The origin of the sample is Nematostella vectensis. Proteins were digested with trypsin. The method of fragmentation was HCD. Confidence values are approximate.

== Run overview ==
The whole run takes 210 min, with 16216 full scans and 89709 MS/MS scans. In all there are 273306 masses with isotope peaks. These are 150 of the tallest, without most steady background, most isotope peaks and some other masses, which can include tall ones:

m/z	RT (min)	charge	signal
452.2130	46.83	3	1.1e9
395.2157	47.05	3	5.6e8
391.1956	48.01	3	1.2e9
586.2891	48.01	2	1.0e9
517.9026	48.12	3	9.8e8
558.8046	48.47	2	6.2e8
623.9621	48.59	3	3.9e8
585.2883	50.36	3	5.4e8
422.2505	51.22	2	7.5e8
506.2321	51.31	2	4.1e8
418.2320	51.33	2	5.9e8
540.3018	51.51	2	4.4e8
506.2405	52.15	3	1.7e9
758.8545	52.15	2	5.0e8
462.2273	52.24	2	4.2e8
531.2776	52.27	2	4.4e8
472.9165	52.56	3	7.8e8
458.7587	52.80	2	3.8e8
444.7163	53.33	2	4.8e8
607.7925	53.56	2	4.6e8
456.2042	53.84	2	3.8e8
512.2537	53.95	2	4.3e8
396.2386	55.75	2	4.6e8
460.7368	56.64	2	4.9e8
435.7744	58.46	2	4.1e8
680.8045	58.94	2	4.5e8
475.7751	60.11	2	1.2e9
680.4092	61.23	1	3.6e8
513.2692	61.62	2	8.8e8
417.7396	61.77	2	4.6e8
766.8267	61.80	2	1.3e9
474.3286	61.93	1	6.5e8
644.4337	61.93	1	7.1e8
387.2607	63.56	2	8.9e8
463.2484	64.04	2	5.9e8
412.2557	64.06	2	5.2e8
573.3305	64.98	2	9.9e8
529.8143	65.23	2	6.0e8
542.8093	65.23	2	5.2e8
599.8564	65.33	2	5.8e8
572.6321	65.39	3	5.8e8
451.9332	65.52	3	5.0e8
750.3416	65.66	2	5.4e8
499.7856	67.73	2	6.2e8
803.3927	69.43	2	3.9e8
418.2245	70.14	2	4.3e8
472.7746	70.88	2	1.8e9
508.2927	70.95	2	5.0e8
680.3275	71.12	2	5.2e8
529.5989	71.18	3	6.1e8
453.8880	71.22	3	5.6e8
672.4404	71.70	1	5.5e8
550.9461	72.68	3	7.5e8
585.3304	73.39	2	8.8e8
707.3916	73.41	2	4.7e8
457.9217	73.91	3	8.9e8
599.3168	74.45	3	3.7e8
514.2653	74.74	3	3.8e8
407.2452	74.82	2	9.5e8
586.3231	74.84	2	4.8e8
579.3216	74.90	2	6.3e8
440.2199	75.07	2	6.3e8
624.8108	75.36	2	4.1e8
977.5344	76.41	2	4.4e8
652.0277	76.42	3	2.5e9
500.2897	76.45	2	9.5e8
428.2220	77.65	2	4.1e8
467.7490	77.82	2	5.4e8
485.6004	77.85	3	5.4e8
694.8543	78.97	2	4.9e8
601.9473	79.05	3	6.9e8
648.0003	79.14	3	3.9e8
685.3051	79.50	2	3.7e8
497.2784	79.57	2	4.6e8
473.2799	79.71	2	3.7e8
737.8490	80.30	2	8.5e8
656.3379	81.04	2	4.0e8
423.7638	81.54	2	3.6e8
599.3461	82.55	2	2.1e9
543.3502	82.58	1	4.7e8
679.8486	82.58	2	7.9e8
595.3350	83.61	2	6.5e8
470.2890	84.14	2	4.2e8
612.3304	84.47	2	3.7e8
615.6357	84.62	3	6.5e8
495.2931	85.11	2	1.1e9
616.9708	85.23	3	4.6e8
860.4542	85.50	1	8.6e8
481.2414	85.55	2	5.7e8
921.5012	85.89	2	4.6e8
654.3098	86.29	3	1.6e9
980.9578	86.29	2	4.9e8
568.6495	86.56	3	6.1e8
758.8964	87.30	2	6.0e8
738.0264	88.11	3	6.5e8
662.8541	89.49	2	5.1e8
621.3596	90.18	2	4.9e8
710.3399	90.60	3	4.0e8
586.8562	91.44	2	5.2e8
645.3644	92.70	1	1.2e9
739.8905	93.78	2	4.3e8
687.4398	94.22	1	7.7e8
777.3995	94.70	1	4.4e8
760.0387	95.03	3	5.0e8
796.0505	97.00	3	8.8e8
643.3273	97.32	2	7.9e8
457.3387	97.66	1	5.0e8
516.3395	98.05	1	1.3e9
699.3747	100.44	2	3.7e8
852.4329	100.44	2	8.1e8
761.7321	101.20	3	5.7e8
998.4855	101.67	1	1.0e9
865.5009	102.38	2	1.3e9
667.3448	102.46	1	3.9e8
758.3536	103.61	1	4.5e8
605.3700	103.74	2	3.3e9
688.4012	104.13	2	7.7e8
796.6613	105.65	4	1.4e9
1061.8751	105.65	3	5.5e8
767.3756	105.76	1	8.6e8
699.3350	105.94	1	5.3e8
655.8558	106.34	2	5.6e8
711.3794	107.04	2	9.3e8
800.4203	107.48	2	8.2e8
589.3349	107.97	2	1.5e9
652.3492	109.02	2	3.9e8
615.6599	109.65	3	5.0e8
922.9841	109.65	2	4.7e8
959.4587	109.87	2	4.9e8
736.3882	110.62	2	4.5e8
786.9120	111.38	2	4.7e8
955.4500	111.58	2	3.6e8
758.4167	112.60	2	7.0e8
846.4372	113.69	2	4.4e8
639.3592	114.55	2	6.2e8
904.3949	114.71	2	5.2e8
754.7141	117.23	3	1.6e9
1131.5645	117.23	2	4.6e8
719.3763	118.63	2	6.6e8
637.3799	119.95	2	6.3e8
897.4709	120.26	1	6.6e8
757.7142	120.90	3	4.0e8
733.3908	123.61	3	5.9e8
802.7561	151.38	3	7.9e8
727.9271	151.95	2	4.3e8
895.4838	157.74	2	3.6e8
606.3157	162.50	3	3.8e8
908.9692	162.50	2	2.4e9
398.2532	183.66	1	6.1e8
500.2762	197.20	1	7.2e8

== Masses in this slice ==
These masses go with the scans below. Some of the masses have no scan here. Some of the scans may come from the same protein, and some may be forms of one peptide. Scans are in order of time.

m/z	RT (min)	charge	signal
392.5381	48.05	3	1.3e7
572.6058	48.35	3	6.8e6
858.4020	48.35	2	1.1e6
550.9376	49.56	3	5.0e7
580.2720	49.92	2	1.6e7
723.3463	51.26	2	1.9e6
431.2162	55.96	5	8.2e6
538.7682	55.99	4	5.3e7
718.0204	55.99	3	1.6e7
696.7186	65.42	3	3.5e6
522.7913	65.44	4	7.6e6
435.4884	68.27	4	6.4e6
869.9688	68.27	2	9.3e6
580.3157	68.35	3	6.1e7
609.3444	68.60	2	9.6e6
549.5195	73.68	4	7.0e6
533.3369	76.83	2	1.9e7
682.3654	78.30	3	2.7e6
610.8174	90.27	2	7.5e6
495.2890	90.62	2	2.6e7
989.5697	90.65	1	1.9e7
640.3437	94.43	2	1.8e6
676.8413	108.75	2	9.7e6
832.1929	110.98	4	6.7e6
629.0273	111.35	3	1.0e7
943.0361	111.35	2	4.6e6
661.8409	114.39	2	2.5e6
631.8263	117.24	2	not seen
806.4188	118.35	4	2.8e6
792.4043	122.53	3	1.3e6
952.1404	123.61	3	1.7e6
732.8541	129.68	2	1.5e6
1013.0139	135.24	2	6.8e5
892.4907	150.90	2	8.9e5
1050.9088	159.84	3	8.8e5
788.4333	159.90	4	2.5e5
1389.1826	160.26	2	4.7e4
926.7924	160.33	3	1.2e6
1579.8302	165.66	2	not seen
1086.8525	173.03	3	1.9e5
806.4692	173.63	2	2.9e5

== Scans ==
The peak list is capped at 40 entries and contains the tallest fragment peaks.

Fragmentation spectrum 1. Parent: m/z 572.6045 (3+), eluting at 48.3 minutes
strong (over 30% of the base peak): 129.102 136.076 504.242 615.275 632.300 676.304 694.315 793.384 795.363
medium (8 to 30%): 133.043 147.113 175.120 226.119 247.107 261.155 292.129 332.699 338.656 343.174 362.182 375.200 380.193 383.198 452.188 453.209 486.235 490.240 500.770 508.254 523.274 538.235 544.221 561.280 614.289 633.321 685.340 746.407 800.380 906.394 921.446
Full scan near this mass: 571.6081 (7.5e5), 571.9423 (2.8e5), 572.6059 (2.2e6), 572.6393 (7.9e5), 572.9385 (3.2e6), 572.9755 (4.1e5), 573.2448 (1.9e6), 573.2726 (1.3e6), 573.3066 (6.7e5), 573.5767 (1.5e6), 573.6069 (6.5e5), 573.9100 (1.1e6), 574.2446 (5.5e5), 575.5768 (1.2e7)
Possible identities:
1. ELHQADVQYQENNK | firm
Source protein: Signal transducer and activator of transcription (NEMVEDRAFT_v1g241935, A7S084)
Assigned peaks:
129.102	y1-H2O
136.076	imm(Y)
147.113	y1
261.155	y2
292.129	int QY
338.656	b6-H2O++
362.182	b3-H2O
375.200	y3
380.193	b3
452.188	int HQAD
453.209	y7-H2O++
486.235	y4-H2O
490.240	b4-H2O
504.242	y4
508.254	b4
561.280	b5-H2O
614.289	y5-H2O
615.275	y5-NH3
632.300	y5
676.304	b6-H2O
694.315	b6
793.384	b7
795.363	y6
906.394	y7-NH3
921.446	b8

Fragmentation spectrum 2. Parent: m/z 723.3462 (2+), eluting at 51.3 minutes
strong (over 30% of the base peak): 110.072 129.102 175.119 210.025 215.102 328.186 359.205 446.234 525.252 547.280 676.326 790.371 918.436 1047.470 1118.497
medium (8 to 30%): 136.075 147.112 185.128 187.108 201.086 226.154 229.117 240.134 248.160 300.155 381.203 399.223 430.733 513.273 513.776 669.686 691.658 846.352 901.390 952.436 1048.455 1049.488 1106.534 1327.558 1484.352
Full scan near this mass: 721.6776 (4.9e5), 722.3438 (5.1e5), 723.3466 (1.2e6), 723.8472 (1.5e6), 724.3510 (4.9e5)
Possible identities:
1. VDLAEQNETSPSR | firm
Source protein: Dynamin-like GTPase OPA1, mitochondrial (NEMVEDRAFT_v1g167327, A7S7A7)
Assigned peaks:
175.119	y1
185.128	int LA
187.108	a2
201.086	int AE
215.102	b2
229.117	int DL
300.155	int DLA
328.186	b3
359.205	y3
399.223	b4
446.234	y4
547.280	y5
676.326	y6
790.371	y7
901.390	y8-NH3
918.436	y8
1047.470	y9
1118.497	y10

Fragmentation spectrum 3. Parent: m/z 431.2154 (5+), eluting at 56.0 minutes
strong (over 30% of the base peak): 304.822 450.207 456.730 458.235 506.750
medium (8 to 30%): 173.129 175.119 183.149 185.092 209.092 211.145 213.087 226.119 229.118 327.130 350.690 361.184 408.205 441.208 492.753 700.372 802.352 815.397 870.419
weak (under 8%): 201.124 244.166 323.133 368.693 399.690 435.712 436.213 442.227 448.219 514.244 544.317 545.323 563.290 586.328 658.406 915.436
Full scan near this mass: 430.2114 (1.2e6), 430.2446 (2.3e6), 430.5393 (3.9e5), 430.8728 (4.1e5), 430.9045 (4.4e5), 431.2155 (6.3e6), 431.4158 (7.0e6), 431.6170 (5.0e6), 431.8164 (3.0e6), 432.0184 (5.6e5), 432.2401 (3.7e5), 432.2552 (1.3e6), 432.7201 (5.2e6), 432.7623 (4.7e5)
Possible identities:
1. MKHEFEPLLDPDNKPGER | firm
Source protein: UspA domain-containing protein (NEMVEDRAFT_v1g242155, A7S1B4)
Assigned peaks:
175.119	y1
183.149	int PL-CO
185.092	int DP-CO
201.124	int LD-CO
211.145	int PL
213.087	int DP
229.118	int LD
304.822	y8+++
327.130	int PDN
350.690	y6++
361.184	y3
399.690	y7-NH3++
408.205	y7++
441.208	y4-NH3
448.219	y8-NH3++
450.207	b7++
456.730	y8++
458.235	y4
506.750	b8++
514.244	y9++
563.290	b9++
586.328	y5
700.372	y6
802.352	b6
815.397	y7

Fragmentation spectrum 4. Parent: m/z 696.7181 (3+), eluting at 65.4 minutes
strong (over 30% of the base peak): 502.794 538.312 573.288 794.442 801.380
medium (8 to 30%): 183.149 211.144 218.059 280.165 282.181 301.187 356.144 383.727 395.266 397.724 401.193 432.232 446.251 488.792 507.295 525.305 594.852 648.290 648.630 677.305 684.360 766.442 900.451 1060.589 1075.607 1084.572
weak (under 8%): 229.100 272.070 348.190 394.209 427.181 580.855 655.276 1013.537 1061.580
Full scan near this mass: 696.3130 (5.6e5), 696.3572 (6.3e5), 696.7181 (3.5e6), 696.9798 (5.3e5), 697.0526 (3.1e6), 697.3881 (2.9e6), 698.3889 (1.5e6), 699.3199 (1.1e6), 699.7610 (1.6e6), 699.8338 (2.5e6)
Possible identities:
1. VLHHAHVPIAIVPMPEEAK | good
Source protein: UspA domain-containing protein (NEMVEDRAFT_v1g242155, A7S1B4)
Assigned peaks:
183.149	int PI-CO
211.144	int PI
229.100	int PM
282.181	int PIA
348.190	b6++
356.144	int PEE
395.266	int PIAI
397.724	b7++
401.193	y7++
427.181	int PEEA
446.251	b8++
502.794	b9++
538.312	b10++
573.288	y5
594.852	b11++
655.276	int PMPEEA
766.442	a7
794.442	b7
801.380	y7
900.451	y8
1013.537	y9
1075.607	b10
1084.572	y10

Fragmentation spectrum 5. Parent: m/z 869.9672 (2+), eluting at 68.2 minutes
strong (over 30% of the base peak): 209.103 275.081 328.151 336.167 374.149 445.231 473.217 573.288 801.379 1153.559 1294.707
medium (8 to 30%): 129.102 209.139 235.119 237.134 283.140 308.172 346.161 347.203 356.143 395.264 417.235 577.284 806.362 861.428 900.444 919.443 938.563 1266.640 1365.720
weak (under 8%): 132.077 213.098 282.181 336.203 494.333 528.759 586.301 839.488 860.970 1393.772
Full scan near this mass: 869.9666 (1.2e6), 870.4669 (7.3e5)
Against scan 4, the neutral mass is about 349.21 Da lighter. Recurring here: that scan's y5, y7 and y8. Shifted by that mass: that scan's b7 to 445.231 (b4 here).
Possible identities:
1. HAHVPIAIVPMPEEAK | good
Source protein: UspA domain-containing protein (NEMVEDRAFT_v1g242155, A7S1B4)
Assigned peaks:
129.102	y1-H2O
209.103	b2
282.181	int PIA
308.172	int AHV
328.151	b3-H2O
346.161	b3
356.143	int PEE
395.264	int PIAI
417.235	a4
445.231	b4
494.333	int PIAIV
573.288	y5
801.379	y7
839.488	b8
860.970	precursor-H2O++
900.444	y8
938.563	b9
1294.707	y12
1393.772	y13

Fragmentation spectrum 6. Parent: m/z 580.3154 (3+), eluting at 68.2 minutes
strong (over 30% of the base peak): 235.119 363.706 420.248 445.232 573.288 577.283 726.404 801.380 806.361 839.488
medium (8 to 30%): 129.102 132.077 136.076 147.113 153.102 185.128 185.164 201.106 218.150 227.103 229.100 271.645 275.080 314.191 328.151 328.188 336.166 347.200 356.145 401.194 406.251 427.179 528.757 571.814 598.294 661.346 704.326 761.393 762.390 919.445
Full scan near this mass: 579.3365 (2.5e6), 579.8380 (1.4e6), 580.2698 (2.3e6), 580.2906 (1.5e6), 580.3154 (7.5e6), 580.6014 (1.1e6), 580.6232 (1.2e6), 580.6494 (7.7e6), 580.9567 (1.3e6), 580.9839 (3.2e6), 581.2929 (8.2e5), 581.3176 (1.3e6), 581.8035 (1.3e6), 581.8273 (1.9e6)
Same neutral mass as scan 5, in a different charge state and at about the same time. The peaks in common include scan 5's b4, b8, y5 and y7.
Possible identities:
1. HAHVPIAIVPMPEEAK | firm
Source protein: UspA domain-containing protein (NEMVEDRAFT_v1g242155, A7S1B4)
Assigned peaks:
129.102	y1-H2O
147.113	y1
185.128	int IA
201.106	int PM-CO
218.150	y2
227.103	int PE
229.100	int PM
271.645	b5++
328.151	b3-H2O
328.188	b6++
356.145	int PEE
363.706	b7++
401.194	y7++
420.248	b8++
427.179	int PEEA
445.232	b4
573.288	y5
704.326	y6
726.404	b7
761.393	b14++
801.380	y7
839.488	b8

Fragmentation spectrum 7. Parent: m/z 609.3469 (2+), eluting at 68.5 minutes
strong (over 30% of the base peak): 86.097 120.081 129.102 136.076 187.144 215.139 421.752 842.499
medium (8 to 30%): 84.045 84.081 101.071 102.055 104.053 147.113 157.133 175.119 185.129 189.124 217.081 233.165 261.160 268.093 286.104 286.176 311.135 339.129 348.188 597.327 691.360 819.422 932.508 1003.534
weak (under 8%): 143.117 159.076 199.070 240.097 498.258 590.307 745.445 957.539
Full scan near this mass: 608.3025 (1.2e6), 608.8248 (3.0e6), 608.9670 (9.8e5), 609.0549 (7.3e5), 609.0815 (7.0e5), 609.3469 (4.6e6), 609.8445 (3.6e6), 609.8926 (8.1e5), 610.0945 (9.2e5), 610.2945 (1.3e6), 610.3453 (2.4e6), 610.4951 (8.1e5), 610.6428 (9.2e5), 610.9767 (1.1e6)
Possible identities:
1. TLALQTELSNK | good
Source protein: Signal transducer and activator of transcription (NEMVEDRAFT_v1g241935, A7S084)
Assigned peaks:
84.045	imm(E-H2O)
84.081	imm(K-NH3)
86.097	imm(L/I)
101.071	imm(Q)
102.055	imm(E)
129.102	y1-H2O
147.113	y1
157.133	int LA-CO
185.129	int LA
187.144	a2
215.139	b2
261.160	y2
286.176	b3
348.188	y3
590.307	y5
691.360	y6
819.422	y7
932.508	y8
957.539	b9
1003.534	y9

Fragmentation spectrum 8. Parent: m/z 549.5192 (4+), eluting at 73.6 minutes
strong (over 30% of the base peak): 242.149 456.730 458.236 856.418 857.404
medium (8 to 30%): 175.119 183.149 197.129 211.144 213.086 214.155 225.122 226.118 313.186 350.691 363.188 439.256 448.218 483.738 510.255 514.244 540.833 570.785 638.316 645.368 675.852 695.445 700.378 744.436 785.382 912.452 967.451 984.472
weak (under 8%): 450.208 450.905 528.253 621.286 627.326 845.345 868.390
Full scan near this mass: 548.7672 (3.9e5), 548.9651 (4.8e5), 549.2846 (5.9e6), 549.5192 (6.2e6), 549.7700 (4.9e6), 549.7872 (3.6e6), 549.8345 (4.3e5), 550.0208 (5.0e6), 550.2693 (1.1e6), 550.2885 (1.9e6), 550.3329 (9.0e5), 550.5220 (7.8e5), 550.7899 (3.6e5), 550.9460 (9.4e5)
Possible identities:
1. [+43.0058]-MKHEFEPLLDPDNKPGER | speculative
Source protein: UspA domain-containing protein (NEMVEDRAFT_v1g242155, A7S1B4), if the peptide is right
Assigned peaks:
175.119	y1
350.691	y6++
439.256	int PLLD
448.218	y8-NH3++
450.905	y12+++
456.730	y8++
458.236	y4
514.244	y9++
528.253	b8++
570.785	y10++
627.326	y11++
675.852	y12++
700.378	y6
912.452	y8

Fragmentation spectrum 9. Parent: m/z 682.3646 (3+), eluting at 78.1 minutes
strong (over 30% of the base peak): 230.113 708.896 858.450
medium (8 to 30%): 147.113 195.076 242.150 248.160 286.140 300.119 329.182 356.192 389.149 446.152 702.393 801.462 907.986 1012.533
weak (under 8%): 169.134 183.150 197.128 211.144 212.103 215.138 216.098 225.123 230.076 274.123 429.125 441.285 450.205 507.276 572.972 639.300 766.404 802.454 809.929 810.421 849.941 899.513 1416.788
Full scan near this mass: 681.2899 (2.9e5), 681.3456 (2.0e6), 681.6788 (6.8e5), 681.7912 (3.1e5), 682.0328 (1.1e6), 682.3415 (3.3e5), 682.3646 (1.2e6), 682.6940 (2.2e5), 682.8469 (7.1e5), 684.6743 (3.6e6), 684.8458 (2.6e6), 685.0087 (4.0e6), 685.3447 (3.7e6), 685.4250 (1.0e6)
Possible identities:
1. TQVPSDPLEYRPTQLATK isolated at M+1 | good
Source protein: Signal transducer and activator of transcription (NEMVEDRAFT_v1g241935, A7S084)
Assigned peaks:
147.113	y1
169.134	int VP-CO
183.150	int PL-CO
197.128	int VP
211.144	int PL
212.103	b2-H2O
230.113	b2
242.150	int QL
248.160	y2
300.119	int PSD
329.182	b3
639.300	int PSDPLE
708.896	y12++
766.404	y13++
809.929	y14++
849.941	y15-NH3++
858.450	y15++
907.986	y16++
1416.788	y12

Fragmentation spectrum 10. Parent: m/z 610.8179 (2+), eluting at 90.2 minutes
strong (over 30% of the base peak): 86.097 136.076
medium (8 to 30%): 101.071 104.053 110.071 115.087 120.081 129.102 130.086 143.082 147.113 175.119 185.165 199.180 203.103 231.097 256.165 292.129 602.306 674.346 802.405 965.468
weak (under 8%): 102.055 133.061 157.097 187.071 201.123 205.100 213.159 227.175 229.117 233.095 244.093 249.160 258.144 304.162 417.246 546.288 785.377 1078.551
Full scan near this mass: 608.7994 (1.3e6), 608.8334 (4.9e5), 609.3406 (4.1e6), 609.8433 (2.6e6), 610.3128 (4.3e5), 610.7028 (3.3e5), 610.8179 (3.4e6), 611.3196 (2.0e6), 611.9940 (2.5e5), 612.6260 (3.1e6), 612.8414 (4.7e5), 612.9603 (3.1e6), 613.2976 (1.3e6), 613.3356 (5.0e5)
Possible identities:
1. TEMDLLELQK isolated at M+1 | tentative
Source protein: Signal transducer and activator of transcription (NEMVEDRAFT_v1g241935, A7S084), if the peptide is right
Assigned peaks:
86.097	imm(L/I)
101.071	imm(Q)
102.055	imm(E)
104.053	imm(M)
129.102	y1-H2O
130.086	y1-NH3
147.113	y1
203.103	a2
231.097	b2
258.144	y2-NH3

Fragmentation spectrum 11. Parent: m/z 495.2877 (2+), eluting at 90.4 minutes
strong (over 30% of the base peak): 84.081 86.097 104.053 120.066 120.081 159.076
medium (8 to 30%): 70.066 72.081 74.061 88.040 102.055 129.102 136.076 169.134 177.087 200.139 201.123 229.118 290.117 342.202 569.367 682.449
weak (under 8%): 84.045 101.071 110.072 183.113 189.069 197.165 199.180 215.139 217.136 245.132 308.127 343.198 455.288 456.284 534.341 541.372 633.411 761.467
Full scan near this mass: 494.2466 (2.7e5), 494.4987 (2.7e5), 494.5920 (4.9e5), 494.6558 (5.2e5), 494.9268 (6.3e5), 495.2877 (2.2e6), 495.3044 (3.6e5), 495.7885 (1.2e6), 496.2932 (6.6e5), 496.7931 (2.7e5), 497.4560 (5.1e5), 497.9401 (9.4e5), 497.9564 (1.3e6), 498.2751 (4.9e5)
Possible identities:
1. KVDLIIMGT | firm
Source protein: UspA domain-containing protein (NEMVEDRAFT_v1g242155, A7S1B4)
Assigned peaks:
72.081	imm(V)
74.061	imm(T)
84.081	imm(K-NH3)
86.097	imm(L/I)
88.040	imm(D)
102.055	y1-H2O
104.053	imm(M)
120.066	y1
159.076	y2-H2O
177.087	y2
189.069	int MG
201.123	int DL-CO
217.136	int IM-CO
229.118	int DL
245.132	int IM
290.117	y3-H2O
308.127	y3
342.202	int DLI
343.198	b3
455.288	int DLII
456.284	b4
541.372	a5
569.367	b5
682.449	b6

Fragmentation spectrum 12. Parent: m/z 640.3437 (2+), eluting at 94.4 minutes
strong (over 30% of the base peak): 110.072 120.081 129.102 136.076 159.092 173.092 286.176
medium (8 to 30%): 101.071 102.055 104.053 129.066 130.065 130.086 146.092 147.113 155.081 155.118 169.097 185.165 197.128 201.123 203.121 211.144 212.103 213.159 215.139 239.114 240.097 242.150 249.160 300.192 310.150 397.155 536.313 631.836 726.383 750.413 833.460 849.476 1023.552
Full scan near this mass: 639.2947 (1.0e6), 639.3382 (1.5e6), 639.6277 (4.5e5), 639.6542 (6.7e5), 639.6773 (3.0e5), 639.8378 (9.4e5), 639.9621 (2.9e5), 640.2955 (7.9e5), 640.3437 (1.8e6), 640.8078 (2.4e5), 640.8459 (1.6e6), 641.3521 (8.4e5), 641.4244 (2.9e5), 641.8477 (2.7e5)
Possible identities:
1. QQPSLPTFSFK | good
Source protein: UspA domain-containing protein (NEMVEDRAFT_v1g242155, A7S1B4)
Assigned peaks:
101.071	a1
120.081	imm(F)
129.102	y1-H2O
130.086	y1-NH3
147.113	y1
239.114	b2-H2O
240.097	b2-NH3
631.836	precursor-NH3++
726.383	y6
1023.552	y9

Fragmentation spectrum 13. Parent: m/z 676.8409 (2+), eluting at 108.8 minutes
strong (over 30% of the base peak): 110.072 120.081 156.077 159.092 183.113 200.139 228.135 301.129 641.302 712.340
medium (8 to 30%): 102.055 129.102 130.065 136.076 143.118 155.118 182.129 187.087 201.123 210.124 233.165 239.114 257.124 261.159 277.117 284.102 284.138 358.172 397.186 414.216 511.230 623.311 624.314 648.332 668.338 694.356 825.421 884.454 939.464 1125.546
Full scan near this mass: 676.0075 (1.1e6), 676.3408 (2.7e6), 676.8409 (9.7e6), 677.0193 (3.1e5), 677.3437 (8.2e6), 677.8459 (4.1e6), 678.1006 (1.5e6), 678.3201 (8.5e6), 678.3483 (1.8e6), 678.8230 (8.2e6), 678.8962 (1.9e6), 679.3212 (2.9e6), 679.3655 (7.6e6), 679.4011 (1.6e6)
Possible identities:
1. QVWNLAPWTTH | firm
Source protein: Signal transducer and activator of transcription (NEMVEDRAFT_v1g241935, A7S084)
Assigned peaks:
110.072	imm(H)
156.077	y1
159.092	imm(W)
200.139	a2
210.124	b2-H2O
228.135	b2
239.114	y2-H2O
257.124	y2
284.138	int PW
301.129	int WN
358.172	y3
397.186	b3-NH3
414.216	b3
511.230	b4-NH3
624.314	b5-NH3
641.302	y5
712.340	y6
825.421	y7
939.464	y8
1125.546	y9

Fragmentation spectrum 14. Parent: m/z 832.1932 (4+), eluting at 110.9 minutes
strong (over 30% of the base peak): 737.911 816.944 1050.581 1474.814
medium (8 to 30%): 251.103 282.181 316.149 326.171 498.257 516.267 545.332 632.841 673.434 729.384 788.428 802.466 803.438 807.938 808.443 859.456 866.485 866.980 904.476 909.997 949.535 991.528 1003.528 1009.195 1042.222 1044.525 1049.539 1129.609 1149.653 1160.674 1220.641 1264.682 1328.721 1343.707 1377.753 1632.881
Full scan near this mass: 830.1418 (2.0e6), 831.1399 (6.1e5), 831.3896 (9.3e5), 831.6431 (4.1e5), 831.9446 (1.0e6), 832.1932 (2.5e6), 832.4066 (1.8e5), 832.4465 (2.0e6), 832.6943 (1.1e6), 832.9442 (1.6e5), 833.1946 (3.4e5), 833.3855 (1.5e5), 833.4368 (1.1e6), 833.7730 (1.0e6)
Possible identities:
1. VTVTDVSAIKDVDYSVGTPLDVTFEKGELVK isolated at M+1 | firm
Source protein: Calx-beta domain-containing protein (NEMVEDRAFT_v1g216895, A7SSS2)
Assigned peaks:
251.103	int YS
282.181	b3-H2O
316.149	int VTD
326.171	int PLD
498.257	b5-H2O
516.267	b5
545.332	y5
632.841	y11++
737.911	y13++
788.428	y14++
802.466	y7
807.938	y15-H2O++
808.443	y15-H2O++ iso1
816.944	y15++
866.485	y16++
866.980	y16++ iso1
909.997	y17++
949.535	y8
991.528	y18++
1009.195	y28+++
1042.222	y29+++
1050.581	y9
1129.609	b11
1149.653	y10
1264.682	y11
1343.707	b13
1377.753	y12
1474.814	y13
1632.881	y15

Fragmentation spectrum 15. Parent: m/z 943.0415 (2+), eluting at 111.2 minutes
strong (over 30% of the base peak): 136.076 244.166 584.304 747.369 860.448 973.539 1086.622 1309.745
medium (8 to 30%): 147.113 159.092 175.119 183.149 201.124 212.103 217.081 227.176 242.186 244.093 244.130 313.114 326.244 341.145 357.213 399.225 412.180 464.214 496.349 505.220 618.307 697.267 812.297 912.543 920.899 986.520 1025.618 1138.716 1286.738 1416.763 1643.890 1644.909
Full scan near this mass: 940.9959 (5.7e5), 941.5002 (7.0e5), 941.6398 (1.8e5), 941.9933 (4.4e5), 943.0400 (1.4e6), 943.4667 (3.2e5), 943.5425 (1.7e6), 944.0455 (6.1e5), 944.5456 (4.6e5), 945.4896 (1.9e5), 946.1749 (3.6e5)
Possible identities:
1. LKDLESLLILYPNEPK | firm
Source protein: Signal transducer and activator of transcription (NEMVEDRAFT_v1g241935, A7S084)
Assigned peaks:
136.076	imm(Y)
147.113	y1
201.124	int SL
212.103	int PN
217.081	int ES
227.176	int LL
242.186	b2
244.093	int NE
244.130	int KD
244.166	y2
341.145	int PNE
357.213	b3
584.304	y5
747.369	y6
860.448	y7
912.543	b8
973.539	y8
1025.618	b9
1086.622	y9
1138.716	b10
1286.738	y11
1643.890	y14

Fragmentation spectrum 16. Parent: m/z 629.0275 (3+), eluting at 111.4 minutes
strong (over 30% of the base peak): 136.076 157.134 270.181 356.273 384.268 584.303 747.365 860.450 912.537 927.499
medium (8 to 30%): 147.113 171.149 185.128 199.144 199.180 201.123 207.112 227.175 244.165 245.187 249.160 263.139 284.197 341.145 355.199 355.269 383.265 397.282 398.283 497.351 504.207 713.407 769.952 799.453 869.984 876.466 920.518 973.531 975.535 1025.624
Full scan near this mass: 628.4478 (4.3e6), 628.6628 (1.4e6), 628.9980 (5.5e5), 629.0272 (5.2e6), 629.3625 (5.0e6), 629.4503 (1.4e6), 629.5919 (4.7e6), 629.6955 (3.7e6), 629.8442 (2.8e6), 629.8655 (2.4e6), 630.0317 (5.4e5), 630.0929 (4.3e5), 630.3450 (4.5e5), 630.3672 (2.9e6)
The same neutral mass as scan 15, in a different charge state and at about the same time. Recurring here: scan 15's b8, b9, y1, y2, y5, y6, y7 and y8.
Possible identities:
1. LKDLESLLILYPNEPK | good
Source protein: Signal transducer and activator of transcription (NEMVEDRAFT_v1g241935, A7S084)
Assigned peaks:
136.076	imm(Y)
147.113	y1
244.165	y2
341.145	int PNE
355.199	y3-H2O
504.207	int YPNE
584.303	y5
747.365	y6
799.453	b7
860.450	y7
869.984	b15++
912.537	b8
973.531	y8
1025.624	b9
Another precursor seems to contribute: IGLVDAITTDLK [z=2] - b3 284.197, b4 383.265, y8 876.466, y9 975.535

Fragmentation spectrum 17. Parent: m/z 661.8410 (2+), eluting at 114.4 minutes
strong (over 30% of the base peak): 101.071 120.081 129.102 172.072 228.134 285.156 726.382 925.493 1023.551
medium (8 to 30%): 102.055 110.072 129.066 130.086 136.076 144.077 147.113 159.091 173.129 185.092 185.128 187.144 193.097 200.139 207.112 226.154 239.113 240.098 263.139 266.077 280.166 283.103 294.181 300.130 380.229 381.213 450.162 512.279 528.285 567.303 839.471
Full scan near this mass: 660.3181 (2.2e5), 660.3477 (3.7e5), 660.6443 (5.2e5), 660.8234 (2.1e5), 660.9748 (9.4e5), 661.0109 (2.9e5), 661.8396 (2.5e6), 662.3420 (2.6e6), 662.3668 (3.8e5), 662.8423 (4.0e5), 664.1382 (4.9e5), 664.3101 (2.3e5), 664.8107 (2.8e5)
Compared with scan 12, this peptide measures about 42.99 Da heavier. Shared peaks include that scan's y1, y6 and y9.
Possible identities:
1. [+43.0058]-QQPSLPTFSFK | good
Source protein: UspA domain-containing protein (NEMVEDRAFT_v1g242155, A7S1B4)
Assigned peaks:
101.071	imm(Q)
120.081	imm(F)
129.102	y1-H2O
130.086	y1-NH3
144.077	a1
147.113	y1
172.072	b1
185.092	int PS
283.103	b2-NH3
294.181	y2
300.130	b2
381.213	y3
512.279	y9++
528.285	y4
567.303	y10-H2O++
726.382	y6
839.471	y7
1023.551	y9

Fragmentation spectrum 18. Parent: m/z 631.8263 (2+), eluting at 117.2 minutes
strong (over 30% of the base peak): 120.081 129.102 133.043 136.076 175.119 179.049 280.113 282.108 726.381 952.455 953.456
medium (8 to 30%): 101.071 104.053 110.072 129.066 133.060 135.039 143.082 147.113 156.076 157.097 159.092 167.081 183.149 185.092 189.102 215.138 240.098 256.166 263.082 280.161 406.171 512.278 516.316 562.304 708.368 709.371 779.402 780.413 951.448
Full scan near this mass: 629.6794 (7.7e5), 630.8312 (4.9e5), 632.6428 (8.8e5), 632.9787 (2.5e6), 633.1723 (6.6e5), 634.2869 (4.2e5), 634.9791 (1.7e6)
Relative to scan 17, this peptide measures about 60.03 Da lighter. Shared peaks include that scan's y1, y6 and y9++. Moved by the same mass: scan 17's b2 to 240.098.
Possible identities:
1. [-17.0265]-QQPSLPTFSFK | good
Source protein: UspA domain-containing protein (NEMVEDRAFT_v1g242155, A7S1B4)
Assigned peaks:
101.071	imm(Q)
120.081	imm(F)
129.102	y1-H2O
147.113	y1
240.098	b2
406.171	b4-H2O
512.278	y9++
708.368	y6-H2O
726.381	y6
951.448	b9-H2O
952.455	b9-NH3
953.456	b9-NH3 iso1

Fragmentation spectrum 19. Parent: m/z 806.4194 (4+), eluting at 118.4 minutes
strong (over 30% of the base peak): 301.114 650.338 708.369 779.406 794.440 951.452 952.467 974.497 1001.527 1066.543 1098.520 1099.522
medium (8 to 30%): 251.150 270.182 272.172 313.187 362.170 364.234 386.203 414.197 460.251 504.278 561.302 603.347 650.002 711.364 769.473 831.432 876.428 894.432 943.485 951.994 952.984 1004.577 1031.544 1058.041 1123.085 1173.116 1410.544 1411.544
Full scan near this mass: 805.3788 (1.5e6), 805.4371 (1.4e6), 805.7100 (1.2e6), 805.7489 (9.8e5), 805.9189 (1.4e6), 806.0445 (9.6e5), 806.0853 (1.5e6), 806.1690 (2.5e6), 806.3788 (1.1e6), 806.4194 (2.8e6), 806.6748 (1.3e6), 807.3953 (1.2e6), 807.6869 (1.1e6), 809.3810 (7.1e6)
Possible identities:
1. AVVFDMGGVVIPSPEATFNKFEDQQKLPR isolated at M+3 | good
Source protein: Acyl-CoA dehydrogenase family member 10 (NEMVEDRAFT_v1g102677, A7S305)
Assigned peaks:
270.182	b3
272.172	y2
313.187	int GGVV
362.170	int VFD
650.002	y16+++
650.338	y16+++ iso1
711.364	y18+++
769.473	y6
876.428	b9
974.497	y16++
1066.543	y18++
1123.085	y19++

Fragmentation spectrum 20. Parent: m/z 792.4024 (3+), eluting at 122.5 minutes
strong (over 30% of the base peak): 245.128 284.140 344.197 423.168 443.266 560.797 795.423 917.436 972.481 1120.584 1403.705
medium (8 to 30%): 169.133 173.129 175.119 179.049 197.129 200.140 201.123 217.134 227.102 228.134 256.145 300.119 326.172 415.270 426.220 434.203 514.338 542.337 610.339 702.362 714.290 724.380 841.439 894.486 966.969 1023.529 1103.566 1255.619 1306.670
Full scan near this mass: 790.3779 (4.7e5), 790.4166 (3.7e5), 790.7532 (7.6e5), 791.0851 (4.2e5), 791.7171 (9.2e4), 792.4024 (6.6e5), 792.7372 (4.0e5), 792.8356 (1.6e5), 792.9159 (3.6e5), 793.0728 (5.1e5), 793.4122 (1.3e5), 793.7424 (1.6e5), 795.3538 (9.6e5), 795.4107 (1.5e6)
Possible identities:
1. VPFVVPDSMPWPEVANAINHR | firm
Source protein: Signal transducer and activator of transcription (NEMVEDRAFT_v1g241935, A7S084)
Assigned peaks:
169.133	a2
175.119	y1
197.129	b2
200.140	int IN-CO
217.134	int PF-CO
227.102	int PE
228.134	int IN
245.128	int PF
256.145	int PW-CO
284.140	int PW
300.119	int PDS
326.172	int PEV
344.197	b3
415.270	a4
426.220	y3
443.266	b4
514.338	a5
542.337	b5
560.797	y10++
610.339	y5
702.362	y12++
714.290	int PDSMPW
724.380	y6
795.423	y7
841.439	b8
894.486	y8
917.436	y16++
966.969	y17++
972.481	b9
1023.529	y9
1103.566	y10-NH3
1120.584	y10
1255.619	b11
1306.670	y11
1403.705	y12

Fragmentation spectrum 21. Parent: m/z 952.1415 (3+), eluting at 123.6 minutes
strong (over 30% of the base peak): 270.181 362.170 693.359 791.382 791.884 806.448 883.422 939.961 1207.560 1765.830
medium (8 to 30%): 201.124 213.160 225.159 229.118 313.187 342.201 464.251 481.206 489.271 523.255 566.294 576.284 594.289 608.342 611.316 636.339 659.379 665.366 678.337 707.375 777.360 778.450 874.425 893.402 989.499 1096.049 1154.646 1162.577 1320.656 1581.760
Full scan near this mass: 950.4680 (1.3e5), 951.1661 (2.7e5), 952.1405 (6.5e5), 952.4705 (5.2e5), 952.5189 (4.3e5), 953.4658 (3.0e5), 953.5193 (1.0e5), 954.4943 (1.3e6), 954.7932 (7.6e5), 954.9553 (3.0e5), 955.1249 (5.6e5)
Possible identities:
1. AVVFDMGGVVIPSPEATFNKFEDQQK isolated at M+1 | good
Source protein: Acyl-CoA dehydrogenase family member 10 (NEMVEDRAFT_v1g102677, A7S305)
Assigned peaks:
270.181	b3
313.187	int GGVV
362.170	int VFD
678.337	y11++
777.360	b8
791.382	y13++
791.884	y13++ iso1
874.425	y15-H2O++
883.422	y15++
939.961	y16++
989.499	y17++
1096.049	y20++
1581.760	y13
1765.830	y15

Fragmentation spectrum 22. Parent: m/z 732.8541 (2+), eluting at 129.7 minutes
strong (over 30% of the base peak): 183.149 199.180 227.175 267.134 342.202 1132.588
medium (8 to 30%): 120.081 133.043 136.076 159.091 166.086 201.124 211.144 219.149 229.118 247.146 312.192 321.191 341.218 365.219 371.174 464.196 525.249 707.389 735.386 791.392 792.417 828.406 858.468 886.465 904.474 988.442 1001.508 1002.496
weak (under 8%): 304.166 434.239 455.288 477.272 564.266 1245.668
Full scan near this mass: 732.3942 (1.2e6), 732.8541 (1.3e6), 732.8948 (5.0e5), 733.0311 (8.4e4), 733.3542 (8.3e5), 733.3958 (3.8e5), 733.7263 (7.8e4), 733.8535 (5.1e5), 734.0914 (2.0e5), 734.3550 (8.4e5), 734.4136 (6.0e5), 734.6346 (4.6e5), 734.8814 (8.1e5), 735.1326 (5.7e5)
Possible identities: not identified

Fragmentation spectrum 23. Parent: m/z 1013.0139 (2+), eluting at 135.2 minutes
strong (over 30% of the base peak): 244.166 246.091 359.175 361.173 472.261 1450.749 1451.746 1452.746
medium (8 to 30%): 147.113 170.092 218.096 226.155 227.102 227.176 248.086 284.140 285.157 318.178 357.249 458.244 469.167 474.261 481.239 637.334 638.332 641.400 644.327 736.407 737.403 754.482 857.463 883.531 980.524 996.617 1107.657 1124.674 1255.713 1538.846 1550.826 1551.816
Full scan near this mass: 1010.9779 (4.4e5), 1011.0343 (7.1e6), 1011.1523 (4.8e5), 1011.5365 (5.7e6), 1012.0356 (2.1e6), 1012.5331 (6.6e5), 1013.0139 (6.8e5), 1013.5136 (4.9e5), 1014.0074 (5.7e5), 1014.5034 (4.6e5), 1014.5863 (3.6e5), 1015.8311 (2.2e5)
Possible identities:
1. AAGDN[+0.9840]GPWMQLELGNLLPK | fair
2. AAGDNGPWMQLELGNLLPK isolated at M+1 | speculative
Source protein: Acyl-CoA dehydrogenase family member 10 (NEMVEDRAFT_v1g102677, A7S305)
Assigned peaks (first sequence):
147.113	y1
226.155	y2-H2O
244.166	y2
285.157	int LGN
357.249	y3
469.167	b6-H2O
641.400	y6
754.482	y7
883.531	y8
996.617	y9
1107.657	y10-NH3
1124.674	y10
1255.713	y11
1538.846	y13

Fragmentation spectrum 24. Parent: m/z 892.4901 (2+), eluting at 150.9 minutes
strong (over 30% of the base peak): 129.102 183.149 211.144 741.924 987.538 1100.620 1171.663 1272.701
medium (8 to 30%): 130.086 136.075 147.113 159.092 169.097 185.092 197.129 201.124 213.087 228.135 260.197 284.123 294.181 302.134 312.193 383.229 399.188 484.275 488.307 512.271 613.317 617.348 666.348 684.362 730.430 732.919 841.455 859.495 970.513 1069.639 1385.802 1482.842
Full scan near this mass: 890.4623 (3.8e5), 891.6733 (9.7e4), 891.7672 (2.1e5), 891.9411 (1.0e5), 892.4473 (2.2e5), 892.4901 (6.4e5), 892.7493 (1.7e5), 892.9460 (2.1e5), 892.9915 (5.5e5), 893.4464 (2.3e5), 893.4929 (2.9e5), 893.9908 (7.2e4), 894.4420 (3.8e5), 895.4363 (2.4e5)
Possible identities:
1. VSDPITAIQELEEVLK | firm
Source protein: Acyl-CoA dehydrogenase family member 10 (NEMVEDRAFT_v1g102677, A7S305)
Assigned peaks:
129.102	y1-H2O
130.086	y1-NH3
147.113	y1
169.097	b2-H2O
183.149	int PI-CO
185.092	int DP-CO
211.144	int PI
213.087	int DP
260.197	y2
284.123	b3-H2O
294.181	int PIT-H2O
302.134	b3
312.193	int PIT
383.229	int PITA
399.188	b4
484.275	a5
488.307	y4
512.271	b5
613.317	b6
617.348	y5
666.348	b7-H2O
684.362	b7
730.430	y6
732.919	y13-H2O++
741.924	y13++
841.455	y7-H2O
970.513	y8-NH3
987.538	y8
1100.620	y9
1171.663	y10
1272.701	y11
1385.802	y12
1482.842	y13

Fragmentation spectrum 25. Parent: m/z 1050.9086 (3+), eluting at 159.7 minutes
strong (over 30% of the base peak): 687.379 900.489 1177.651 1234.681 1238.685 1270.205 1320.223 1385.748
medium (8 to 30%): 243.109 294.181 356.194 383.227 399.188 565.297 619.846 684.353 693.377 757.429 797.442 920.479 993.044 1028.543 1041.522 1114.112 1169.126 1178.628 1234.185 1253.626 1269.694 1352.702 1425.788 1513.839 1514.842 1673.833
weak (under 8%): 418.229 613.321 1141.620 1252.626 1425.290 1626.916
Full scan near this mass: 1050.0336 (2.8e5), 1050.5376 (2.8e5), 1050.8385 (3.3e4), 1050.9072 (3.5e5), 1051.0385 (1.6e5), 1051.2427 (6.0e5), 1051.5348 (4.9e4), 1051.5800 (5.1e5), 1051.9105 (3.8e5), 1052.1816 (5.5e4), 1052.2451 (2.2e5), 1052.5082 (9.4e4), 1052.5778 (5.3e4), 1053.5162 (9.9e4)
Relative to scan 24, the neutral mass is about 1366.74 Da heavier. Recurring here: scan 24's b4, b6 and b7. Moved by the same mass, divided by the ion's charge: that scan's y1 to 1513.839 (y15 here), y2 to 1626.916 (y16 here), y13++ to 1425.290 (y27++ here).
Possible identities:
1. VSDPITAIQELEEVLKFPLQGGVPGTSAVR | good
Source protein: Acyl-CoA dehydrogenase family member 10 (NEMVEDRAFT_v1g102677, A7S305)
Assigned peaks:
243.109	int QGG
356.194	int LQGG
383.227	int PITA
399.188	b4
613.321	b6
619.846	y13++
684.353	b7
687.379	y7
693.377	y14++
757.429	y15++
797.442	b8
900.489	y10
1028.543	y11
1141.620	y12
1169.126	y22-NH3++
1177.651	y22++
1234.185	y23++
1234.681	y23++ iso1
1238.685	y13
1269.694	y24++
1270.205	y24++ iso1
1320.223	y25++
1385.748	y14
1425.290	y27++
1513.839	y15
1514.842	y15 iso1
1626.916	y16

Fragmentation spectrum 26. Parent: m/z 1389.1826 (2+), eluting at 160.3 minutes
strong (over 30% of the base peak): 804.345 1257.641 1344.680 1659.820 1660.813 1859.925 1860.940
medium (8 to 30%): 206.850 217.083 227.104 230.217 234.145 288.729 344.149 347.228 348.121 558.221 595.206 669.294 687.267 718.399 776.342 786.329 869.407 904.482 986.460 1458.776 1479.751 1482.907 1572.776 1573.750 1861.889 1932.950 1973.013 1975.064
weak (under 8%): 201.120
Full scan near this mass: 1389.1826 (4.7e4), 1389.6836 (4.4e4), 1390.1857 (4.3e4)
Possible identities:
1. SEMLDEVLSLSDISPQQWEEIISK isolated at M+1 | firm
Source protein: Dynamin-like GTPase OPA1, mitochondrial (NEMVEDRAFT_v1g167327, A7S7A7)
Assigned peaks:
217.083	b2
234.145	y2
347.228	y3
348.121	b3
558.221	b5-H2O
669.294	int PQQWE
687.267	b6-H2O
718.399	y6
786.329	b7-H2O
804.345	b7
904.482	y7
986.460	b9-H2O
1257.641	y10
1344.680	y11
1572.776	y13
1659.820	y14
1660.813	y14 iso1
1859.925	y16
1860.940	y16 iso1
1973.013	y17

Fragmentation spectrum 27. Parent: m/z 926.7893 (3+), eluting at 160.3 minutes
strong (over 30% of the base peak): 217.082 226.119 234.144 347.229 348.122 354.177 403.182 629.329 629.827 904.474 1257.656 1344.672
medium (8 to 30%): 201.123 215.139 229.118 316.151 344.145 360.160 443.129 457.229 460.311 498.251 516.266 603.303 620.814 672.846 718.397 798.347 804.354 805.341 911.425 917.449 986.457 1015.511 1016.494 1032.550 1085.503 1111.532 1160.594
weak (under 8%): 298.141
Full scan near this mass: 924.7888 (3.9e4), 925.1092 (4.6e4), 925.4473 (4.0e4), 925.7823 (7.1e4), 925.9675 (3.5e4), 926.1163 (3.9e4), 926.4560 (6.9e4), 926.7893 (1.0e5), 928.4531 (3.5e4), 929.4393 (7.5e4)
Possible identities:
1. SEMLDEVLSLSDISPQQWEEIISK isolated at M+2 | firm
Source protein: Dynamin-like GTPase OPA1, mitochondrial (NEMVEDRAFT_v1g167327, A7S7A7)
Assigned peaks:
201.123	int LS
217.082	b2
226.119	int PQ
229.118	int LD
234.144	y2
298.141	int LSD-H2O
316.151	int LSD
344.145	int DEV
347.229	y3
348.122	b3
354.177	int PQQ
360.160	int MLD
403.182	int SLSD
457.229	int LDEV
460.311	y4
620.814	y10-NH3++
629.329	y10++
629.827	y10++ iso1
672.846	y11++
718.397	y6
798.347	int PQQWEE
804.354	b7
904.474	y7
986.457	b9-H2O
1015.511	y8-NH3
1032.550	y8
1160.594	y9
1257.656	y10
1344.672	y11

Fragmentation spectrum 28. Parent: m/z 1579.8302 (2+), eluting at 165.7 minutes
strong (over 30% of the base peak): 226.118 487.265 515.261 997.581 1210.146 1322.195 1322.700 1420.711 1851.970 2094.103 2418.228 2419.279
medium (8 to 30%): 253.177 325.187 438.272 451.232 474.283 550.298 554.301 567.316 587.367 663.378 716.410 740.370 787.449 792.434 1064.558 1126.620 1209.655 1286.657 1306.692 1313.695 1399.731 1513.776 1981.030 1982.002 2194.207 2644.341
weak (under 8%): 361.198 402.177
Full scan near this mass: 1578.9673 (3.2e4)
Possible identities:
1. ALSGWPQPQVLEPLQNLC[+57.0215]EPLAELLWR isolated at M+1 | firm
Source protein: Signal transducer and activator of transcription (NEMVEDRAFT_v1g241935, A7S084)
Assigned peaks:
226.118	int PQ
325.187	int PQV
361.198	y2
438.272	int PQVL
451.232	int PQPQ
474.283	y3
487.265	a5
515.261	b5
550.298	int PQPQV
567.316	int PQVLE
587.367	y4
663.378	int PQPQVL
716.410	y5
740.370	b7
787.449	y6
997.581	y8
1064.558	b10
1126.620	y9
1209.655	y20++
1286.657	y10
1306.692	b12
1313.695	y22-NH3++
1322.195	y22++
1322.700	y22++ iso1
1399.731	y11
1513.776	y12
1851.970	y15
1981.030	y16
2094.103	y17

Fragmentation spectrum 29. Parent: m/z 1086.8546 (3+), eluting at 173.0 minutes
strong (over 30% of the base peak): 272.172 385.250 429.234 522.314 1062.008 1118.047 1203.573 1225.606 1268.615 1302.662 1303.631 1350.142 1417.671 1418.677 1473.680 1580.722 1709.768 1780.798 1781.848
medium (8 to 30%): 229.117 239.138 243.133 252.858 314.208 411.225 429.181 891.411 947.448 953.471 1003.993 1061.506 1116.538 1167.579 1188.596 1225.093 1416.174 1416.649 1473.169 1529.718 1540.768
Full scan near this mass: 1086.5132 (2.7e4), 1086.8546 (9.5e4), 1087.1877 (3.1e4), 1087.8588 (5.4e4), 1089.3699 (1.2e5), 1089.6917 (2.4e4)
Possible identities:
1. SLIDMYSDVLDLLAEYDVSYNTTDHLPR | firm
Source protein: Dynamin-like GTPase OPA1, mitochondrial (NEMVEDRAFT_v1g167327, A7S7A7)
Assigned peaks:
229.117	int ID
272.172	y2
314.208	b3
385.250	y3
411.225	b4-H2O
429.234	b4
522.314	y4
947.448	y16++
953.471	y8
1003.993	y17++
1061.506	y18++
1062.008	y18++ iso1
1116.538	y9
1118.047	y19++
1167.579	y20++
1203.573	y10
1225.093	y21++
1268.615	y22++
1350.142	y23++
1417.671	y12
1418.677	y12 iso1
1473.169	y25++
1473.680	y25++ iso1
1529.718	y26++
1580.722	y13
1709.768	y14
1780.798	y15

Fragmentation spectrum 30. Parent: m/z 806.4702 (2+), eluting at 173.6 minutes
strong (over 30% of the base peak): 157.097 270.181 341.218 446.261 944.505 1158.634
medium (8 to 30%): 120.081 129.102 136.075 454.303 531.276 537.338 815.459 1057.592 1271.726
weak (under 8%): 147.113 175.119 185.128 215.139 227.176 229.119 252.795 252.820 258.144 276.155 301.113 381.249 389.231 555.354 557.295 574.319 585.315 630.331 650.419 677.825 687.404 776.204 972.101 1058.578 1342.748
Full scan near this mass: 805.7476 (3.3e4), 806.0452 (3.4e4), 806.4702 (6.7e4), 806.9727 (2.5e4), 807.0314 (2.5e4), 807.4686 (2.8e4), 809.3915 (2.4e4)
Possible identities:
1. [+43.0058]-LLAITIEQLQGLEK | good
Source protein: Signal transducer and activator of transcription (NEMVEDRAFT_v1g241935, A7S084)
Assigned peaks:
129.102	a1
147.113	y1
157.097	b1
185.128	int LA
215.139	int IT
258.144	y2-H2O
270.181	b2
276.155	y2
341.218	b3
446.261	y4
454.303	b4
537.338	b5-H2O
555.354	b5
557.295	y5-NH3
574.319	y5
650.419	b6-H2O
687.404	y6
815.459	y7
944.505	y8
1057.592	y9
1158.634	y10
1271.726	y11
1342.748	y12

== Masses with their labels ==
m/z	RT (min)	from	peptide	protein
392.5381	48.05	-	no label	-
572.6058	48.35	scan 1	ELHQADVQYQENNK	Signal transducer and activator of transcription (A7S084)
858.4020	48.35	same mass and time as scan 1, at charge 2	ELHQADVQYQENNK	Signal transducer and activator of transcription (A7S084)
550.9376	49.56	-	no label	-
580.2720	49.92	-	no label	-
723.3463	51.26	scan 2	VDLAEQNETSPSR	Dynamin-like GTPase OPA1, mitochondrial (A7S7A7)
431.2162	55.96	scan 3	MKHEFEPLLDPDNKPGER	UspA domain-containing protein (A7S1B4)
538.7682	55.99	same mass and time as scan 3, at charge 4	MKHEFEPLLDPDNKPGER	UspA domain-containing protein (A7S1B4)
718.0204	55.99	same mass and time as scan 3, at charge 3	MKHEFEPLLDPDNKPGER	UspA domain-containing protein (A7S1B4)
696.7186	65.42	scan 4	VLHHAHVPIAIVPMPEEAK	UspA domain-containing protein (A7S1B4)
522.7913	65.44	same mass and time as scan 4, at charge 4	VLHHAHVPIAIVPMPEEAK	UspA domain-containing protein (A7S1B4)
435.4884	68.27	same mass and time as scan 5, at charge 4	HAHVPIAIVPMPEEAK	UspA domain-containing protein (A7S1B4)
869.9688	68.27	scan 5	HAHVPIAIVPMPEEAK	UspA domain-containing protein (A7S1B4)
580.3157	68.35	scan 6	HAHVPIAIVPMPEEAK	UspA domain-containing protein (A7S1B4)
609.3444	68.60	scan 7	TLALQTELSNK	Signal transducer and activator of transcription (A7S084)
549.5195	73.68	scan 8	[+43.0058]-MKHEFEPLLDPDNKPGER (only a guess)	UspA domain-containing protein (A7S1B4), if the peptide is right
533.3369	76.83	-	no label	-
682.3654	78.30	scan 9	TQVPSDPLEYRPTQLATK isolated at M+1	Signal transducer and activator of transcription (A7S084)
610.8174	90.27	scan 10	TEMDLLELQK isolated at M+1 (uncertain)	Signal transducer and activator of transcription (A7S084), if the peptide is right
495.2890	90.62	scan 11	KVDLIIMGT	UspA domain-containing protein (A7S1B4)
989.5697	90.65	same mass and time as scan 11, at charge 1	KVDLIIMGT	UspA domain-containing protein (A7S1B4)
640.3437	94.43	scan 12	QQPSLPTFSFK	UspA domain-containing protein (A7S1B4)
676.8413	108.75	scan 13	QVWNLAPWTTH	Signal transducer and activator of transcription (A7S084)
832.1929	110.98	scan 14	VTVTDVSAIKDVDYSVGTPLDVTFEKGELVK isolated at M+1	Calx-beta domain-containing protein (A7SSS2)
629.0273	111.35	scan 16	LKDLESLLILYPNEPK	Signal transducer and activator of transcription (A7S084)
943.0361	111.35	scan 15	LKDLESLLILYPNEPK	Signal transducer and activator of transcription (A7S084)
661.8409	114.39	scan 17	[+43.0058]-QQPSLPTFSFK	UspA domain-containing protein (A7S1B4)
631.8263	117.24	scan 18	[-17.0265]-QQPSLPTFSFK	UspA domain-containing protein (A7S1B4)
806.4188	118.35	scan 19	AVVFDMGGVVIPSPEATFNKFEDQQKLPR isolated at M+3	Acyl-CoA dehydrogenase family member 10 (A7S305)
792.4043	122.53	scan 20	VPFVVPDSMPWPEVANAINHR	Signal transducer and activator of transcription (A7S084)
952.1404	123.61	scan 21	AVVFDMGGVVIPSPEATFNKFEDQQK isolated at M+1	Acyl-CoA dehydrogenase family member 10 (A7S305)
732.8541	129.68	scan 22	no label	-
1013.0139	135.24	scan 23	AAGDN[+0.9840]GPWMQLELGNLLPK (uncertain)	Acyl-CoA dehydrogenase family member 10 (A7S305)
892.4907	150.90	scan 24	VSDPITAIQELEEVLK	Acyl-CoA dehydrogenase family member 10 (A7S305)
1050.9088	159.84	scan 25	VSDPITAIQELEEVLKFPLQGGVPGTSAVR	Acyl-CoA dehydrogenase family member 10 (A7S305)
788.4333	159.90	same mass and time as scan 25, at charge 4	VSDPITAIQELEEVLKFPLQGGVPGTSAVR	Acyl-CoA dehydrogenase family member 10 (A7S305)
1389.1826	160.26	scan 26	SEMLDEVLSLSDISPQQWEEIISK isolated at M+1	Dynamin-like GTPase OPA1, mitochondrial (A7S7A7)
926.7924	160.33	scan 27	SEMLDEVLSLSDISPQQWEEIISK isolated at M+2	Dynamin-like GTPase OPA1, mitochondrial (A7S7A7)
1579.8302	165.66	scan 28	ALSGWPQPQVLEPLQNLC[+57.0215]EPLAELLWR isolated at M+1	Signal transducer and activator of transcription (A7S084)
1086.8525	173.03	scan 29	SLIDMYSDVLDLLAEYDVSYNTTDHLPR	Dynamin-like GTPase OPA1, mitochondrial (A7S7A7)
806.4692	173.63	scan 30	[+43.0058]-LLAITIEQLQGLEK	Signal transducer and activator of transcription (A7S084)

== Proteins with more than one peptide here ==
- Scans 1, 7, 9, 13, 15, 16, 20, 28 and 30: 8 peptides of Signal transducer and activator of transcription (NEMVEDRAFT_v1g241935, A7S084). These scans cover residues 65-78, 165-178, 232-242, 286-312, 517-537, 660-670, 681-696 and 709-726 of its 833 residues. Scan 10 may belong here too.
- Scans 2, 26, 27 and 29: 3 peptides of Dynamin-like GTPase OPA1, mitochondrial (NEMVEDRAFT_v1g167327, A7S7A7). These scans cover residues 4-31, 210-222 and 340-363 of its 702 residues.
- Scans 3, 4, 5, 6, 11, 12, 17 and 18: 5 peptides of UspA domain-containing protein (NEMVEDRAFT_v1g242155, A7S1B4). These scans cover residues 40-50, 87-104, 113-121 and 139-157 of its 157 residues. Scan 8 may belong here too.
- Scans 19, 21, 23, 24 and 25: 5 peptides of Acyl-CoA dehydrogenase family member 10 (NEMVEDRAFT_v1g102677, A7S305). These scans cover residues 15-43, 52-70 and 201-230 of its 1020 residues.